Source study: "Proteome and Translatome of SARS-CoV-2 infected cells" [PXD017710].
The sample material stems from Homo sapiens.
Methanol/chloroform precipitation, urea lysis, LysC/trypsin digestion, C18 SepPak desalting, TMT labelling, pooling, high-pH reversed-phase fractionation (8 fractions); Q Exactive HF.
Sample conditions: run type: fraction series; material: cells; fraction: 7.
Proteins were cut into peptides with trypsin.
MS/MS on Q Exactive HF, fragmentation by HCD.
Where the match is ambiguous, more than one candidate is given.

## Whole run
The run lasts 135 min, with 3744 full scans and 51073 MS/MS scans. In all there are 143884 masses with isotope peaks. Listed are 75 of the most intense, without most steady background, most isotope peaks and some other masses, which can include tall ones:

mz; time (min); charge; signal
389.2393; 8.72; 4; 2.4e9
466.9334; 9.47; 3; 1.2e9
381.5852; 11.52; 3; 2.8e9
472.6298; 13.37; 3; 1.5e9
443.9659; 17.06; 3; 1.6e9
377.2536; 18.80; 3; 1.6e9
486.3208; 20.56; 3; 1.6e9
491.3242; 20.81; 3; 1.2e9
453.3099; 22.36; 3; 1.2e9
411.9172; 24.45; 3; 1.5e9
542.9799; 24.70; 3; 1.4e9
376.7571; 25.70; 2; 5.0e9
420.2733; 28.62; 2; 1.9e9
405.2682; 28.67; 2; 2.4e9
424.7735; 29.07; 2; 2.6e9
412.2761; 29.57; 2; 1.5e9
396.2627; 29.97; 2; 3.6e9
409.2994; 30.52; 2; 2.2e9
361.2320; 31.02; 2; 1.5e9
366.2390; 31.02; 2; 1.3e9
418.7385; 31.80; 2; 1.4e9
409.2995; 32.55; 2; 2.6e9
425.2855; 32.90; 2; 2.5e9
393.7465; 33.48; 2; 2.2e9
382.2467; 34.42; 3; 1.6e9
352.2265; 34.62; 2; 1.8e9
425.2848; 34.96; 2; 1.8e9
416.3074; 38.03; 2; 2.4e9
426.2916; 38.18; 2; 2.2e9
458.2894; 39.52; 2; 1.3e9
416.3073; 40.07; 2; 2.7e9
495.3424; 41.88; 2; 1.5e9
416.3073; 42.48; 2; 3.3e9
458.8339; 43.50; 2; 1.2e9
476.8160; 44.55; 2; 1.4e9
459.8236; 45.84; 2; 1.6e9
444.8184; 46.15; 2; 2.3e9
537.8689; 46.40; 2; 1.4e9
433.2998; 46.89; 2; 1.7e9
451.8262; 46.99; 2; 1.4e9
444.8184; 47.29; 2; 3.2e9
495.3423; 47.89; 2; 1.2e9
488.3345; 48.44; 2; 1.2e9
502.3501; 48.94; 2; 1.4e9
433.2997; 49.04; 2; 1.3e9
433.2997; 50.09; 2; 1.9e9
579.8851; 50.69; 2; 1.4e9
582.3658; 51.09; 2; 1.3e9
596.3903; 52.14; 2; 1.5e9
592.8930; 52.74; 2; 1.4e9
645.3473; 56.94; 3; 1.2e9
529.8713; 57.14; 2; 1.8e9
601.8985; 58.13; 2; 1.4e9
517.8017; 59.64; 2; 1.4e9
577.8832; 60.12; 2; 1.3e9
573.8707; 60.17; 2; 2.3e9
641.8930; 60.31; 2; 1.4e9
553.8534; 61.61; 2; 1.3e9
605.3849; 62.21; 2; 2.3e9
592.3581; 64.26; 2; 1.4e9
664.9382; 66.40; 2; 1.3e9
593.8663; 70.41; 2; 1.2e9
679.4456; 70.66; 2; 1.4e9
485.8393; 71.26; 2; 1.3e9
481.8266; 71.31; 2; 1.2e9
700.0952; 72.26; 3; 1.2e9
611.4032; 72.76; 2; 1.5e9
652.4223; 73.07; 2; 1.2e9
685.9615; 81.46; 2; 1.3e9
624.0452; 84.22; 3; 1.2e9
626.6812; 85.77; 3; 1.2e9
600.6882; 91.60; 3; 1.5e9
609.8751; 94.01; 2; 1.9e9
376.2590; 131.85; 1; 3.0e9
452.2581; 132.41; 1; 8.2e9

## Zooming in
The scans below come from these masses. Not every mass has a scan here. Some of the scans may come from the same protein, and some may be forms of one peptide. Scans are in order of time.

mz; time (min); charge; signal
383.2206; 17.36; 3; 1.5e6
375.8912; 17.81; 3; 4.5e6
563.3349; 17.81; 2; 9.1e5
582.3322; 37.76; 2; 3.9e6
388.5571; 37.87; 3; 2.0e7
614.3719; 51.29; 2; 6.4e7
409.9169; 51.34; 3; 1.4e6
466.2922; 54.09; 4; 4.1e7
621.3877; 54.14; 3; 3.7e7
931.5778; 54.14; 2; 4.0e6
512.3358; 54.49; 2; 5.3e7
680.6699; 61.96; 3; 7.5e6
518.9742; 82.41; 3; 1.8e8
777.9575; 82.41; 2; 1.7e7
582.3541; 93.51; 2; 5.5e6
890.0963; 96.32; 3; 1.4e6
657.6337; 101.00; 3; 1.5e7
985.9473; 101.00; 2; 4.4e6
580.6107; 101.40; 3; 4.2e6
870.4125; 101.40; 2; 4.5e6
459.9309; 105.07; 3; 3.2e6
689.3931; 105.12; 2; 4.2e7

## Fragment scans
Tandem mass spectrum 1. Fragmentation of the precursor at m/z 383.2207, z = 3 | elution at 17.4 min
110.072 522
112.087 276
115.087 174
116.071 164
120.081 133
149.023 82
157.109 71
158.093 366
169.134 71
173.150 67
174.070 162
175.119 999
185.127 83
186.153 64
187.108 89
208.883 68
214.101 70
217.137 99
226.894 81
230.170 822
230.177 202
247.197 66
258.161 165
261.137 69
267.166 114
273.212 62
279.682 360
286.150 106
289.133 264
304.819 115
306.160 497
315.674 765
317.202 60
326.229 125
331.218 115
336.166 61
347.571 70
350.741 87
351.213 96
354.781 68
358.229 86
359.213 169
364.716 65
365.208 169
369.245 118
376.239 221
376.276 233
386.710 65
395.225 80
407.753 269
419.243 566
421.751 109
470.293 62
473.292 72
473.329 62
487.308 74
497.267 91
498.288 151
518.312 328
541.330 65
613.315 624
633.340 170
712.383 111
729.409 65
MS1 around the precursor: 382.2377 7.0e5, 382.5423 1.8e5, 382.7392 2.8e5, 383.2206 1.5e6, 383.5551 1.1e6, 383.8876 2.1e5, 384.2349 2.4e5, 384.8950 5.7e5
Explained peaks: y1 (175.119), y2 (306.160), y3 (419.243), y4 (518.312), y5 (633.340), y6 2+ (395.225), b1 (359.213), b2 2+ (258.161), b3 2+ (315.674), b4 (729.409), b4 2+ (365.208), b5 2+ (421.751), y1-H2O (157.109), y1-NH3 (158.093), y2-NH3 (289.133), y6-NH3 2+ (386.710), b2-NH3 (498.288), b3-NH3 (613.315), b4-NH3 (712.383), a1 (331.218), Imm-R-NH3 (112.087), intact tag (230.170)
Top hit: [TMT6plex]-ERDVIMR
Confidence in the match: almost certain
Protein: Eukaryotic initiation factor 4A-I (EIF4A1, P60842) (or a close relative)

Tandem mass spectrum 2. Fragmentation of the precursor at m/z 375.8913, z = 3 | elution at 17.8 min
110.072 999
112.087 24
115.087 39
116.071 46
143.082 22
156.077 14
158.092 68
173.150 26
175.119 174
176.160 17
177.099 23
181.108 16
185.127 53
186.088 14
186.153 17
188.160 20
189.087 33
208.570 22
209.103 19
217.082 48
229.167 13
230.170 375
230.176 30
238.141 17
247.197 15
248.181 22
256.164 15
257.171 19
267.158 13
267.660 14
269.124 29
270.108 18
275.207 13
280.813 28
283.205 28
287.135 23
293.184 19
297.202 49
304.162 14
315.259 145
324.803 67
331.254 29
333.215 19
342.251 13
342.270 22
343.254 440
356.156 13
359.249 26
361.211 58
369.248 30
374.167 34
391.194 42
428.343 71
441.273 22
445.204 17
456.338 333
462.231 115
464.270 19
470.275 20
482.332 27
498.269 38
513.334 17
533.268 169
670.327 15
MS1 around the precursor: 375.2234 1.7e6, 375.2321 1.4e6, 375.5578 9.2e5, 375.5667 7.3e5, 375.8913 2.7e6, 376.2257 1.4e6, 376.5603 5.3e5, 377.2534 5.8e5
Explained peaks: y1 (175.119), y2 (304.162), y3 (391.194), y4 (462.231), y5 (533.268), y6 (670.327), b1 (343.254), b2 (456.338), b3 2+ (297.202), y1-NH3 (158.092), y2-NH3 (287.135), y3-NH3 (374.167), y4-NH3 (445.204), a1 (315.259), a2 (428.343), int AA-CO (115.087), int AA (143.082), int HA-CO (181.108), int SE-CO (189.087), int HA (209.103), int SE (217.082), Imm-H (110.072), Imm-R-NH3 (112.087), intact tag (230.170)
Top hit: [TMT6plex]-LIHAASER
Confidence in the match: almost certain
Protein: Ubiquitin-associated domain-containing protein 1 (UBAC1, Q9BSL1)

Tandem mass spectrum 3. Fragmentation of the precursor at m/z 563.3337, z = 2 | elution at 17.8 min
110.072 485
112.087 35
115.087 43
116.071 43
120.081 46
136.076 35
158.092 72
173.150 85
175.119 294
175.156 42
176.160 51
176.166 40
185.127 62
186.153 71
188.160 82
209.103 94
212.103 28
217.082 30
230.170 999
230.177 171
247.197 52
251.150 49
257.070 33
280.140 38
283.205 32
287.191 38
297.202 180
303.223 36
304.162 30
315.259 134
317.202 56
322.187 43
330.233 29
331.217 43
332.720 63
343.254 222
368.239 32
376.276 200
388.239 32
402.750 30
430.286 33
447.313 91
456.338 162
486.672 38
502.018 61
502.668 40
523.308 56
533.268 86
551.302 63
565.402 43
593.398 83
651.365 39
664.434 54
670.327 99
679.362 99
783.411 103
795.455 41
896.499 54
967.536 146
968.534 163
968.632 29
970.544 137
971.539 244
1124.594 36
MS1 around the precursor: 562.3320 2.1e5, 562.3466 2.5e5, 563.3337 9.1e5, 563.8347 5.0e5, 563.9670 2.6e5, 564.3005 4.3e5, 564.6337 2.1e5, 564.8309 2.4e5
Same neutral mass as scan 2, in a different charge state and at about the same time. Recurring here: scan 2's b1, b2, y1, y2, y5 and y6.
Explained peaks: y1 (175.119), y2 (304.162), y5 (533.268), y6 (670.327), y7 (783.411), b1 (343.254), b2 (456.338), b3 (593.398), b4 (664.434), b4 2+ (332.720), b5 2+ (368.239), y1-NH3 (158.092), b6-H2O 2+ (402.750), a1 (315.259), a3 (565.402), int HAA (280.140), int IHA (322.187), Imm-H (110.072), Imm-R-NH3 (112.087), intact tag (230.170)
Top hit: [TMT6plex]-LIHAASER
Confidence in the match: almost certain
Protein: Ubiquitin-associated domain-containing protein 1 (UBAC1, Q9BSL1)

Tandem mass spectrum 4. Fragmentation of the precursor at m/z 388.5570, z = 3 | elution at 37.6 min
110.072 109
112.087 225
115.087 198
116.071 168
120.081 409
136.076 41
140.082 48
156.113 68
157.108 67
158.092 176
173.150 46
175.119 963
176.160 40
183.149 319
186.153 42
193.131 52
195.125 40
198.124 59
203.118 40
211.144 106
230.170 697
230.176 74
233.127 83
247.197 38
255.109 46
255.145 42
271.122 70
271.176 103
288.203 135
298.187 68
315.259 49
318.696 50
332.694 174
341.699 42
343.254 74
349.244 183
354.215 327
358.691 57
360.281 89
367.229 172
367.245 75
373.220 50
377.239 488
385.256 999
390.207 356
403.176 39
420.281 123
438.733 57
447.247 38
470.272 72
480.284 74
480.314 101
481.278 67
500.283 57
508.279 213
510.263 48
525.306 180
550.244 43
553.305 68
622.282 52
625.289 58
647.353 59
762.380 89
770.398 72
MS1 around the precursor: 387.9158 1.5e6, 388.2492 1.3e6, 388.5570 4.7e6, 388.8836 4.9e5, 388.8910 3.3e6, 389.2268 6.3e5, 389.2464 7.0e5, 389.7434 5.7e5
Explained peaks: y1 (175.119), y2 (288.203), y3 (385.256), y3 2+ (193.131), y4 (500.283), b1 (377.239), b2 (508.279), b3 2+ (332.694), b4 2+ (390.207), b5 2+ (438.733), y1-H2O (157.108), y1-NH3 (158.092), y2-NH3 (271.176), y3-H2O (367.245), y6-NH3 (770.398), b3-NH3 (647.353), b4-NH3 (762.380), a1 (349.244), a2 (480.284), int PI-CO (183.149), int PI (211.144), int MRD (403.176), Imm-R-NH3 (112.087), Imm-F (120.081), intact tag (230.170)
Top hit: [TMT6plex]-FMRDPIR
Confidence in the match: almost certain
Protein: Eukaryotic initiation factor 4A-I (EIF4A1, P60842) (or a close relative)

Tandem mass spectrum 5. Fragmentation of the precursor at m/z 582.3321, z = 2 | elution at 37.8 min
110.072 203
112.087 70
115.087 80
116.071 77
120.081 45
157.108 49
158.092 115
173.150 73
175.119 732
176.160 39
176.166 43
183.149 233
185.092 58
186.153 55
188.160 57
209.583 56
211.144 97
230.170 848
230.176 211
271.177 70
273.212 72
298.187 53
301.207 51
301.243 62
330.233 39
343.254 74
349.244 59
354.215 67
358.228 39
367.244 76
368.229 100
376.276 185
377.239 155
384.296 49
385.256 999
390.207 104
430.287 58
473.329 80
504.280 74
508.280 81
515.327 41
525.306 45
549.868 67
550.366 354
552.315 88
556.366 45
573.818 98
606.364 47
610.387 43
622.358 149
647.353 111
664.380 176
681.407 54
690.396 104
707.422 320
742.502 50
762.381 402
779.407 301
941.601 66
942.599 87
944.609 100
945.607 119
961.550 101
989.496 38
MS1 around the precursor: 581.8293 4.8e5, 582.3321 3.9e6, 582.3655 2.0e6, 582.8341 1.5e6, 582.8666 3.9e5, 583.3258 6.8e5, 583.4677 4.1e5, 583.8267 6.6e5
Same neutral mass as scan 4, at another charge and at about the same time. Shared peaks include that scan's b1, b2, b4 2+, y1 and y3.
Explained peaks: y1 (175.119), y3 (385.256), b1 (377.239), b2 (508.280), b3 (664.380), b4 (779.407), b4 2+ (390.207), y1-H2O (157.108), y1-NH3 (158.092), y2-NH3 (271.177), y3-H2O (367.244), y3-NH3 (368.229), b3-NH3 (647.353), b4-NH3 (762.381), a1 (349.244), precursor-NH3 2+ (573.818), int PI-CO (183.149), int PI (211.144), Imm-R-NH3 (112.087), Imm-F (120.081), intact tag (230.170)
Top hit: [TMT6plex]-FMRDPIR
Confidence in the match: highly likely
Protein: Eukaryotic initiation factor 4A-I (EIF4A1, P60842) (or a close relative)

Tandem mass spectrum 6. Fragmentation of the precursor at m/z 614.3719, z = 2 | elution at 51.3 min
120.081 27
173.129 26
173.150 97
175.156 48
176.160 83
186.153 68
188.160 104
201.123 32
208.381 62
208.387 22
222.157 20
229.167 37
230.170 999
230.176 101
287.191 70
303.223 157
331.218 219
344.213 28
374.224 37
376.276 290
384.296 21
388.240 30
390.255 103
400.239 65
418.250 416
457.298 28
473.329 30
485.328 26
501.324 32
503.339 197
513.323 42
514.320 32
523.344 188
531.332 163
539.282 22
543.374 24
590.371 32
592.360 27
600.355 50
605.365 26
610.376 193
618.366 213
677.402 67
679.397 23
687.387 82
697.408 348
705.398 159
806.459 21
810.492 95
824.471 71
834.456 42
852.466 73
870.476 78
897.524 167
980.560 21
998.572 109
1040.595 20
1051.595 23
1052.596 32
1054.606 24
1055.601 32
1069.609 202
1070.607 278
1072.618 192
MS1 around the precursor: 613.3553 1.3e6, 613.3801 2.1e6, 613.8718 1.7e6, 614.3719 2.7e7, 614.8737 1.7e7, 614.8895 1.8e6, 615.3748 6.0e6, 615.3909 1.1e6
Explained peaks: y1 (376.276), y2 (523.344), y3 (610.376), y4 (697.408), y5 (810.492), y6 (897.524), b1 (331.218), b2 (418.250), b3 (531.332), b4 (618.366), b5 (705.398), b6 (852.466), y3-H2O (592.360), y4-H2O (679.397), b2-H2O (400.239), b3-H2O (513.323), b4-H2O (600.355), b5-H2O (687.387), b6-H2O (834.456), a1 (303.223), a2 (390.255), a3 (503.339), a4 (590.371), a5 (677.402), a6 (824.471), precursor-H2O 2+ (605.365), int SI-CO (173.129), int SI (201.123), Imm-F (120.081), intact tag (230.170)
Top hit: [TMT6plex]-TSISSFK[TMT6plex]
Confidence in the match: highly likely
Protein: Plastin-1 (PLS1, Q14651) (or a close relative)

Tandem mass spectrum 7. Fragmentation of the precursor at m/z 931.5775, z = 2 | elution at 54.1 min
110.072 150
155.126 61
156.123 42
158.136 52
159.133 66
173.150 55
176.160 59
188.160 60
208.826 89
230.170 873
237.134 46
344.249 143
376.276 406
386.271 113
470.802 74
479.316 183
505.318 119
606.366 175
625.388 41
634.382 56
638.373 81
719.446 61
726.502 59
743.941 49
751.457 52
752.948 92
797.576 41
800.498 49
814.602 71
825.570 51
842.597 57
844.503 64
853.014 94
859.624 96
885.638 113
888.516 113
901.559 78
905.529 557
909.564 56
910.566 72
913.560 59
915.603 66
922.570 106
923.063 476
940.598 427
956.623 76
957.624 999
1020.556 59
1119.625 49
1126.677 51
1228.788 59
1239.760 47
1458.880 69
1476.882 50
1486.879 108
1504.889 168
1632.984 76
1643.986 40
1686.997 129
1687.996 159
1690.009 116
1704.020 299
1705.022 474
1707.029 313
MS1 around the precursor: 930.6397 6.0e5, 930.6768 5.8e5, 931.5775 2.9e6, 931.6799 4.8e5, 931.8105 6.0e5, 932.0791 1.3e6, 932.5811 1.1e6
Explained peaks: y1 (376.276), y2 (505.318), y3 (606.366), y4 (719.446), y5 (905.529), y6 (1020.556), y7 (1119.625), y8 (1476.882), b1 (386.271), b3 (842.597), b4 (957.624), b4 2+ (479.316), b8 (1486.879), b8 2+ (743.941), y8-H2O (1458.880), b2-NH3 (726.502), b3-NH3 (825.570), b4-NH3 (940.598), b4-NH3 2+ (470.802), b5-NH3 (1126.677), b6-NH3 (1239.760), a3 (814.602), precursor-H2O 2+ (922.570), precursor-NH3 2+ (923.063), intact tag (230.170)
Top hit: [TMT6plex]-RK[TMT6plex]VDWLTEK[TMT6plex]
Confidence in the match: almost certain
Protein: Eukaryotic initiation factor 4A-I (EIF4A1, P60842) (or a close relative)

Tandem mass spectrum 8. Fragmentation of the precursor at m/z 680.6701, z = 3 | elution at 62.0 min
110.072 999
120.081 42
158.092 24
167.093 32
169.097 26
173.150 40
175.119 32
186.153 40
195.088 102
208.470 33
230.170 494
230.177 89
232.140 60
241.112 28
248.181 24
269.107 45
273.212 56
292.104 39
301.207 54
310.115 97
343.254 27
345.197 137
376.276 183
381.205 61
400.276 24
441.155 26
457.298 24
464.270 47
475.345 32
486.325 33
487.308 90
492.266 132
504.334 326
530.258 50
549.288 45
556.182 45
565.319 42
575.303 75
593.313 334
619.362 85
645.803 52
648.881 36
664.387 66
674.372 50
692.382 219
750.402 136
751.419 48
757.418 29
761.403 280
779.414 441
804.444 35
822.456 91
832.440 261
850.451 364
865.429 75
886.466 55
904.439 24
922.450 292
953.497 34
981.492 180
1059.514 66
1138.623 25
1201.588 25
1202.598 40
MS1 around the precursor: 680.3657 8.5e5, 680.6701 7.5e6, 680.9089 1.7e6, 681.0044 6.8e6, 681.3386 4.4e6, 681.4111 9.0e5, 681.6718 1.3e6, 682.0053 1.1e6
Explained peaks: y1 (376.276), y2 (504.334), y3 (619.362), y4 (750.402), y5 (865.429), y6 (922.450), y7 (1059.514), y7 2+ (530.258), b1 (345.197), b2 (492.266), b3 (593.313), b4 (692.382), b5 (779.414), b6 (850.451), b7 (981.492), b10 2+ (645.803), y2-H2O (486.325), y2-NH3 (487.308), y6-H2O (904.439), b3-H2O (575.303), b4-H2O (674.372), b5-H2O (761.403), b6-H2O (832.440), a2 (464.270), a3 (565.319), a4 (664.387), a5 (751.419), a6 (822.456), a7 (953.497), int HG-CO (167.093), int HG (195.088), int MH-CO (241.112), int MH (269.107), int HGD (310.115), int MHGD (441.155), Imm-H (110.072), Imm-F (120.081), intact tag (230.170)
Top hit: [TMT6plex]-DFTVSAMHGDMDQK[TMT6plex]
Confidence in the match: almost certain
Protein: Eukaryotic initiation factor 4A-I (EIF4A1, P60842)

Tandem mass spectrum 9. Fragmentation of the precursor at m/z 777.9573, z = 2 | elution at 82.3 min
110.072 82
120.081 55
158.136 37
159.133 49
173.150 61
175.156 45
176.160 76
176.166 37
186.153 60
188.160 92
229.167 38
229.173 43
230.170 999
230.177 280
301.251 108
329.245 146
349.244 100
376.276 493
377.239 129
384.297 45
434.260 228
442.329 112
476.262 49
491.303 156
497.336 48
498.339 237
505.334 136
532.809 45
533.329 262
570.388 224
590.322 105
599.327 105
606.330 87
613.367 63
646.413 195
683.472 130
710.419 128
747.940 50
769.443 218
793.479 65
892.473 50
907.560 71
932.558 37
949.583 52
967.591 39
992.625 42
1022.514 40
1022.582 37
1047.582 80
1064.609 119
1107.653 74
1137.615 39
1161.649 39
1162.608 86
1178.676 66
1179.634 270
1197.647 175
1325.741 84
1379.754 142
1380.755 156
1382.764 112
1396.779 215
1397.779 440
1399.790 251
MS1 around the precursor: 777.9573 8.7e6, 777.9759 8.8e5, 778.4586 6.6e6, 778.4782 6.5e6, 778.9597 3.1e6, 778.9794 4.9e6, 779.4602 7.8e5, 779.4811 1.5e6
Explained peaks: y1 (376.276), y2 (491.303), y3 (606.330), y6 (1022.582), y8 (1178.676), b1 (377.239), b2 (434.260), b3 (533.329), b4 (646.413), b5 (793.479), b6 (949.583), b7 (1064.609), b7 2+ (532.809), b8 (1179.634), b8 2+ (590.322), y5-NH3 (892.473), y8-NH3 (1161.649), b6-NH3 (932.558), b7-NH3 (1047.582), b8-NH3 (1162.608), a1 (349.244), a3 (505.334), precursor-NH3 2+ (769.443), Imm-F (120.081), intact tag (230.170)
Top hit: [TMT6plex]-FGVLFRDDK[TMT6plex]
Confidence in the match: almost certain
Protein: Costars family protein ABRACL (ABRACL, Q9P1F3)

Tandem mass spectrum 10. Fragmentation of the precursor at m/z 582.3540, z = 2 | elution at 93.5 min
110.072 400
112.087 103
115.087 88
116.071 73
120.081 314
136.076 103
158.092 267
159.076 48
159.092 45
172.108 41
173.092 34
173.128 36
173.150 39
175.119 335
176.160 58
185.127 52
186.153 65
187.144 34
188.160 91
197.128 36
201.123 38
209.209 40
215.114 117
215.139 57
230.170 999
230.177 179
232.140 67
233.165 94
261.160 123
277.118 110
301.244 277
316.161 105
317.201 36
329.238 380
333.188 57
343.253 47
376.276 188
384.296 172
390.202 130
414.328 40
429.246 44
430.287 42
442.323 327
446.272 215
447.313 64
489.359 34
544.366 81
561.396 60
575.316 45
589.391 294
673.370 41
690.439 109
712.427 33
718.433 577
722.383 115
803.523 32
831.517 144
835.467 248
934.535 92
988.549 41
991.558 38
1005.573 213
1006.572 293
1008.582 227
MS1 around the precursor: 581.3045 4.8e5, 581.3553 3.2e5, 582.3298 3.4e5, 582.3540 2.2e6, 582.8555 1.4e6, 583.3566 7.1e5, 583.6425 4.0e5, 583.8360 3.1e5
Explained peaks: y1 (175.119), y2 (232.140), y3 (333.188), y4 (446.272), y5 (575.316), y6 (722.383), y7 (835.467), b1 (329.238), b2 (442.323), b3 (589.391), b4 (718.433), b5 (831.517), y1-NH3 (158.092), y2-NH3 (215.114), y3-NH3 (316.161), y4-NH3 (429.246), a1 (301.244), a2 (414.328), a3 (561.396), a4 (690.439), a5 (803.523), int TG (159.076), int LT-CO (187.144), int LT-H2O (197.128), int LT (215.139), int LF-CO (233.165), int LF (261.160), int FE (277.118), int LFE (390.202), Imm-R-NH3 (112.087), Imm-F (120.081), intact tag (230.170)
Top hit: [TMT6plex]-VLFELTGR
Confidence in the match: almost certain
Protein: AP-1 complex subunit mu-2 (AP1M2, Q9Y6Q5)

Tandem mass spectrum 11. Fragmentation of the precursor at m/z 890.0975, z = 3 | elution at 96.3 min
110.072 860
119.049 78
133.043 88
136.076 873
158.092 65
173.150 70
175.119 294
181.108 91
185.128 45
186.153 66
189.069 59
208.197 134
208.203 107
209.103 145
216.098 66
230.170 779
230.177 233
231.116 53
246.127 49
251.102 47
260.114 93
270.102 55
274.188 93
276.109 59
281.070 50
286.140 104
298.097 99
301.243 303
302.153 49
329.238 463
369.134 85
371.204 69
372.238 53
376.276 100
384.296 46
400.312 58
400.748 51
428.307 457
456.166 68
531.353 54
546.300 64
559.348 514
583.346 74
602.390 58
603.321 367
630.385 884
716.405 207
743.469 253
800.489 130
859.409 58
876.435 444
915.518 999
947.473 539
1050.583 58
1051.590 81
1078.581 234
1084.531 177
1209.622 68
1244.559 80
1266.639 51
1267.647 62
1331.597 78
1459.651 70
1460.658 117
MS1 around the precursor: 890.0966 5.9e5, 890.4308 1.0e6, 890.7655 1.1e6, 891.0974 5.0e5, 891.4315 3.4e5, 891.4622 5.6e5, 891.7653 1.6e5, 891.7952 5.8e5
Explained peaks: y1 (175.119), y2 (274.188), y5 (546.300), y6 (603.321), y7 (716.405), y8 (876.435), y9 (947.473), y10 (1084.531), y11 (1244.559), y12 (1331.597), y14 (1459.651), b1 (329.238), b2 (428.307), b3 (559.348), b4 (630.385), b5 (743.469), b6 (800.489), b7 (915.518), b8 (1078.581), b9 (1209.622), b10 (1266.639), y1-NH3 (158.092), y3-NH3 (371.204), y8-NH3 (859.409), a1 (301.243), a2 (400.312), a3 (531.353), a4 (602.390), a8 (1050.583), int HA-CO (181.108), int AL (185.128), int MG (189.069), int HA (209.103), int TN (216.098), int VM (231.116), int C[Carbamidomethyl]H-CO (270.102), int LGD (286.140), int C[Carbamidomethyl]H (298.097), int VMA (302.153), int C[Carbamidomethyl]HA (369.134), int ASC[Carbamidomethyl]H (456.166), Imm-H (110.072), Imm-C(cam) (133.043), Imm-Y (136.076), intact tag (230.170), b10 M+1 (1267.647), y14 M+1 (1460.658)
Top hit: [TMT6plex]-VVMALGDYMGASC[Carbamidomethyl]HAC[Carbamidomethyl]IGGTNVR
Confidence in the match: almost certain
Protein: Eukaryotic initiation factor 4A-I (EIF4A1, P60842)

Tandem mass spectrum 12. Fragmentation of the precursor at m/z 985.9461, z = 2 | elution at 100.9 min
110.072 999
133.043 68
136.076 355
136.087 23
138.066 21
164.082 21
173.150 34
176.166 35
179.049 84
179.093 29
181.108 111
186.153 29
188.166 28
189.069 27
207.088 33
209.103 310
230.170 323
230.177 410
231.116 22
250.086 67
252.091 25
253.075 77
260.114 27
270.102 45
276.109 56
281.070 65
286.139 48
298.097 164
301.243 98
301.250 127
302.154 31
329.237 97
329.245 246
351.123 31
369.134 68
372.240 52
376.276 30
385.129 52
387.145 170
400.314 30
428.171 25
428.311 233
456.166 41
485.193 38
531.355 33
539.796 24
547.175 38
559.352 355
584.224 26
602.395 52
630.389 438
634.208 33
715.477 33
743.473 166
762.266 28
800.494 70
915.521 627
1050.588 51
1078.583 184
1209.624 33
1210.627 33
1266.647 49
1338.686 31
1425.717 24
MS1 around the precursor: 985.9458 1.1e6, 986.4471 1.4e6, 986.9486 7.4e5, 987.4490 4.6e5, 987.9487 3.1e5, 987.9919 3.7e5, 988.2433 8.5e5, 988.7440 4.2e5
Compared with scan 11, the neutral mass is about 697.39 Da lighter. Recurring here: scan 11's b3, b4, b5, b6, b7, b8, b9 and b10. Shifted by that mass: scan 11's y8 to 179.049 (y1 here), y9 to 250.086 (y2 here), y10 to 387.145 (y3 here), y11 to 547.175 (y4 here), y12 to 634.208 (y5 here).
Explained peaks: y1 (179.049), y2 (250.086), y3 (387.145), y4 (547.175), y5 (634.208), y7 (762.266), b1 (329.237), b2 (428.311), b3 (559.352), b4 (630.389), b5 (743.473), b6 (800.494), b7 (915.521), b8 (1078.583), b9 (1209.624), b10 (1266.647), y3-H2O (369.134), a1 (301.243), a2 (400.314), a3 (531.355), a4 (602.395), a5 (715.477), a8 (1050.588), int HA-CO (181.108), int MG (189.069), int HA (209.103), int VM (231.116), int C[Carbamidomethyl]H-CO (270.102), int LGD (286.139), int C[Carbamidomethyl]H (298.097), int VMA (302.154), int SC[Carbamidomethyl]H (385.129), int ASC[Carbamidomethyl]H (456.166), Imm-H (110.072), Imm-C(cam) (133.043), Imm-Y (136.076), intact tag (230.170), b9 M+1 (1210.627)
Top hit: [TMT6plex]-VVMALGDYMGASC[Carbamidomethyl]HAC[Carbamidomethyl]
Confidence in the match: almost certain
Protein: Eukaryotic initiation factor 4A-I (EIF4A1, P60842)

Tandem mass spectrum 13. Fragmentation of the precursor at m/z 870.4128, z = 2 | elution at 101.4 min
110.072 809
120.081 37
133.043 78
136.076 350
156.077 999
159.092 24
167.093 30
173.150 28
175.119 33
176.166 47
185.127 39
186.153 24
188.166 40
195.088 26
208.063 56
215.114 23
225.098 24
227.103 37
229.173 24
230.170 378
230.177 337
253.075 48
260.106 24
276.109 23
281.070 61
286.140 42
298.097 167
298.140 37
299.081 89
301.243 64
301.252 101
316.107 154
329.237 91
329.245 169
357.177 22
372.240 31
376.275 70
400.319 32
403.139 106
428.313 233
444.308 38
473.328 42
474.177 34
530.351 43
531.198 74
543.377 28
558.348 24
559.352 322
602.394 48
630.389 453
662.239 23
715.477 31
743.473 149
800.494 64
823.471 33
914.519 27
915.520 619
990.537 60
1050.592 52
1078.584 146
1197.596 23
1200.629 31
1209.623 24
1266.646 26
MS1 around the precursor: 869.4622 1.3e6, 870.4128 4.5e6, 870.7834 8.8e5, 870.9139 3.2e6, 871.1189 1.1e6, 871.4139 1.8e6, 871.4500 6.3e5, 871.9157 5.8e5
Against scan 12, the neutral mass is about 231.07 Da lighter. Recurring here: scan 12's b3, b4, b5, b6, b7, b8, b9 and b10. Moved by the same mass: scan 12's y3 to 156.077 (y1 here), y4 to 316.107 (y2 here), y5 to 403.139 (y3 here), y7 to 531.198 (y5 here).
Explained peaks: y1 (156.077), y2 (316.107), y3 (403.139), y4 (474.177), y5 (531.198), y6 (662.239), b1 (329.237), b2 (428.313), b3 (559.352), b4 (630.389), b5 (743.473), b6 (800.494), b7 (915.520), b8 (1078.584), b9 (1209.623), b10 (1266.646), y2-H2O (298.097), a1 (301.243), a2 (400.319), a4 (602.394), a5 (715.477), a8 (1050.592), int AL (185.127), int MGA (260.106), int LGD (286.140), int ALGD (357.177), Imm-H (110.072), Imm-C(cam) (133.043), Imm-Y (136.076), intact tag (230.170)
Top hit: [TMT6plex]-VVMALGDYMGASC[Carbamidomethyl]H
Confidence in the match: almost certain
Protein: Eukaryotic initiation factor 4A-I (EIF4A1, P60842)

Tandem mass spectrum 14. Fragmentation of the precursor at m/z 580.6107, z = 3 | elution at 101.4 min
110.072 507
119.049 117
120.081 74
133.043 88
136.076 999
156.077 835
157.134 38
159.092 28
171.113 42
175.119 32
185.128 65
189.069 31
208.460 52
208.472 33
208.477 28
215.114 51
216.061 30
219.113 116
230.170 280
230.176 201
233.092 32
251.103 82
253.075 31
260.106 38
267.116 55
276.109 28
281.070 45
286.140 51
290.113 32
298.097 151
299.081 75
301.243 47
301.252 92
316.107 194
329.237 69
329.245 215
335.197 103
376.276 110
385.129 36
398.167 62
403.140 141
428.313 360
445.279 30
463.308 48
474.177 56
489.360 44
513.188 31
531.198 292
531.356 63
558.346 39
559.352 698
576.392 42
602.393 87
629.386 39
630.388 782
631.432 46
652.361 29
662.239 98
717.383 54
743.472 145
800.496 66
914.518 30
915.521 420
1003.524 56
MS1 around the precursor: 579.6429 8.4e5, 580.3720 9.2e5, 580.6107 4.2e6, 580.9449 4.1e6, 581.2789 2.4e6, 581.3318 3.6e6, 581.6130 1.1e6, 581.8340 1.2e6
Same neutral mass as scan 13, in a different charge state and at about the same time. The peaks in common include that scan's b6, b7, y1, y2, y3, y4, y5 and y6.
Explained peaks: y1 (156.077), y2 (316.107), y3 (403.140), y4 (474.177), y5 (531.198), y6 (662.239), b1 (329.237), b2 (428.313), b3 (559.352), b4 (630.388), b5 (743.472), b6 (800.496), b7 (915.521), y2-H2O (298.097), y3-H2O (385.129), y5-H2O (513.188), a1 (301.243), a3 (531.356), a4 (602.393), int AL-CO (157.134), int LG (171.113), int AL (185.128), int MG (189.069), int MGA (260.106), int LGD (286.140), Imm-H (110.072), Imm-C(cam) (133.043), Imm-Y (136.076), intact tag (230.170)
Top hit: [TMT6plex]-VVMALGDYMGASC[Carbamidomethyl]H
Confidence in the match: almost certain
Protein: Eukaryotic initiation factor 4A-I (EIF4A1, P60842)

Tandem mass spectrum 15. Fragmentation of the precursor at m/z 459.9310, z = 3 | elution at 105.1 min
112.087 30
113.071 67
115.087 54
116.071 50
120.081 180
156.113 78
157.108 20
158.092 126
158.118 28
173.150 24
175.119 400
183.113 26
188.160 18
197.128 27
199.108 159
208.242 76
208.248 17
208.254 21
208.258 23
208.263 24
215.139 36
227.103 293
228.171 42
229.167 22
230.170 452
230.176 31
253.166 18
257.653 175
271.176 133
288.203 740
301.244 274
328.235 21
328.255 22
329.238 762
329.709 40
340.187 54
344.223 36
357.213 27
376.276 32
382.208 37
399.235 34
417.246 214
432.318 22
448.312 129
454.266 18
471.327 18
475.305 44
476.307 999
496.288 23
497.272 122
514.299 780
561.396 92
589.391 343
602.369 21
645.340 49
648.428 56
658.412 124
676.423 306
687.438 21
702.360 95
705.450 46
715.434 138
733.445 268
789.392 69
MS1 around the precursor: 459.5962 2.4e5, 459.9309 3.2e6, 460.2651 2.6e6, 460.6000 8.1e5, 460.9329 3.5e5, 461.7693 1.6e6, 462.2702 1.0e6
Explained peaks: y1 (175.119), y2 (288.203), y3 (417.246), y4 (514.299), y4 2+ (257.653), y5 (645.340), y6 (702.360), y7 (789.392), b1 (329.238), b2 (476.307), b3 (589.391), b4 (676.423), b5 (733.445), y1-H2O (157.108), y1-NH3 (158.092), y2-NH3 (271.176), y3-H2O (399.235), y4-H2O (496.288), y4-NH3 (497.272), b4-H2O (658.412), b5-H2O (715.434), a1 (301.244), a2 (448.312), a3 (561.396), a4 (648.428), a5 (705.450), int PE-CO (199.108), int PE (227.103), int PEL (340.187), Imm-R-NH3 (112.087), Imm-F (120.081), intact tag (230.170)
Top hit: [TMT6plex]-VFLSGMPELR
Confidence in the match: almost certain
Protein: AP-1 complex subunit mu-2 (AP1M2, Q9Y6Q5) (or a close relative)

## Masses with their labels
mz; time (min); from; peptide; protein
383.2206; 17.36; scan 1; [TMT6plex]-ERDVIMR; EIF4A1 (or a close relative)
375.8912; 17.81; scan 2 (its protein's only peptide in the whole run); [TMT6plex]-LIHAASER; UBAC1 (rests on one peptide)
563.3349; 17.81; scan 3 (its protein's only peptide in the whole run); [TMT6plex]-LIHAASER; UBAC1 (rests on one peptide)
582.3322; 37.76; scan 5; [TMT6plex]-FMRDPIR; EIF4A1 (or a close relative)
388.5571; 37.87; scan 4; [TMT6plex]-FMRDPIR; EIF4A1 (or a close relative)
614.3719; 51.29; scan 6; [TMT6plex]-TSISSFK[TMT6plex]; PLS1 (or a close relative)
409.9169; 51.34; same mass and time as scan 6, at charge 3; [TMT6plex]-TSISSFK[TMT6plex]; PLS1 (or a close relative)
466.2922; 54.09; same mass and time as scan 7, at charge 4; [TMT6plex]-RK[TMT6plex]VDWLTEK[TMT6plex]; EIF4A1 (or a close relative)
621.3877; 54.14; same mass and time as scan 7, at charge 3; [TMT6plex]-RK[TMT6plex]VDWLTEK[TMT6plex]; EIF4A1 (or a close relative)
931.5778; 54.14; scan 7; [TMT6plex]-RK[TMT6plex]VDWLTEK[TMT6plex]; EIF4A1 (or a close relative)
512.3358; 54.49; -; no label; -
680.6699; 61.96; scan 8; [TMT6plex]-DFTVSAMHGDMDQK[TMT6plex]; EIF4A1
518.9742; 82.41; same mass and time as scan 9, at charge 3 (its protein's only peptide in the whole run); [TMT6plex]-FGVLFRDDK[TMT6plex]; ABRACL (rests on one peptide)
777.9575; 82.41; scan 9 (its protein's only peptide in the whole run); [TMT6plex]-FGVLFRDDK[TMT6plex]; ABRACL (rests on one peptide)
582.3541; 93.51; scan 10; [TMT6plex]-VLFELTGR; AP1M2
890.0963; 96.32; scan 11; [TMT6plex]-VVMALGDYMGASC[Carbamidomethyl]HAC[Carbamidomethyl]IGGTNVR; EIF4A1
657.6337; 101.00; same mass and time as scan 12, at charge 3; [TMT6plex]-VVMALGDYMGASC[Carbamidomethyl]HAC[Carbamidomethyl]; EIF4A1
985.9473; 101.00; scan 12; [TMT6plex]-VVMALGDYMGASC[Carbamidomethyl]HAC[Carbamidomethyl]; EIF4A1
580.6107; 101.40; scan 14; [TMT6plex]-VVMALGDYMGASC[Carbamidomethyl]H; EIF4A1
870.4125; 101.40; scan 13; [TMT6plex]-VVMALGDYMGASC[Carbamidomethyl]H; EIF4A1
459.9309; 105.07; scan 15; [TMT6plex]-VFLSGMPELR; AP1M2 (or a close relative)
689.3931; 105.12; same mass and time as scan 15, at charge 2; [TMT6plex]-VFLSGMPELR; AP1M2 (or a close relative)

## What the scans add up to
- Scans 1, 4, 5, 7, 8, 11, 12, 13 and 14: 7 peptides of Eukaryotic initiation factor 4A-I (EIF4A1, P60842). These scans cover residues 119-141, 227-233, 283-291 and 296-316 of its 406 residues. 3 of the peptides could also come from a close relative.
- Scans 10 and 15: 2 peptides of AP-1 complex subunit mu-2 (AP1M2, Q9Y6Q5). These scans cover residues 202-211 and 218-225 of its 423 residues. 1 of the peptides could also come from a close relative.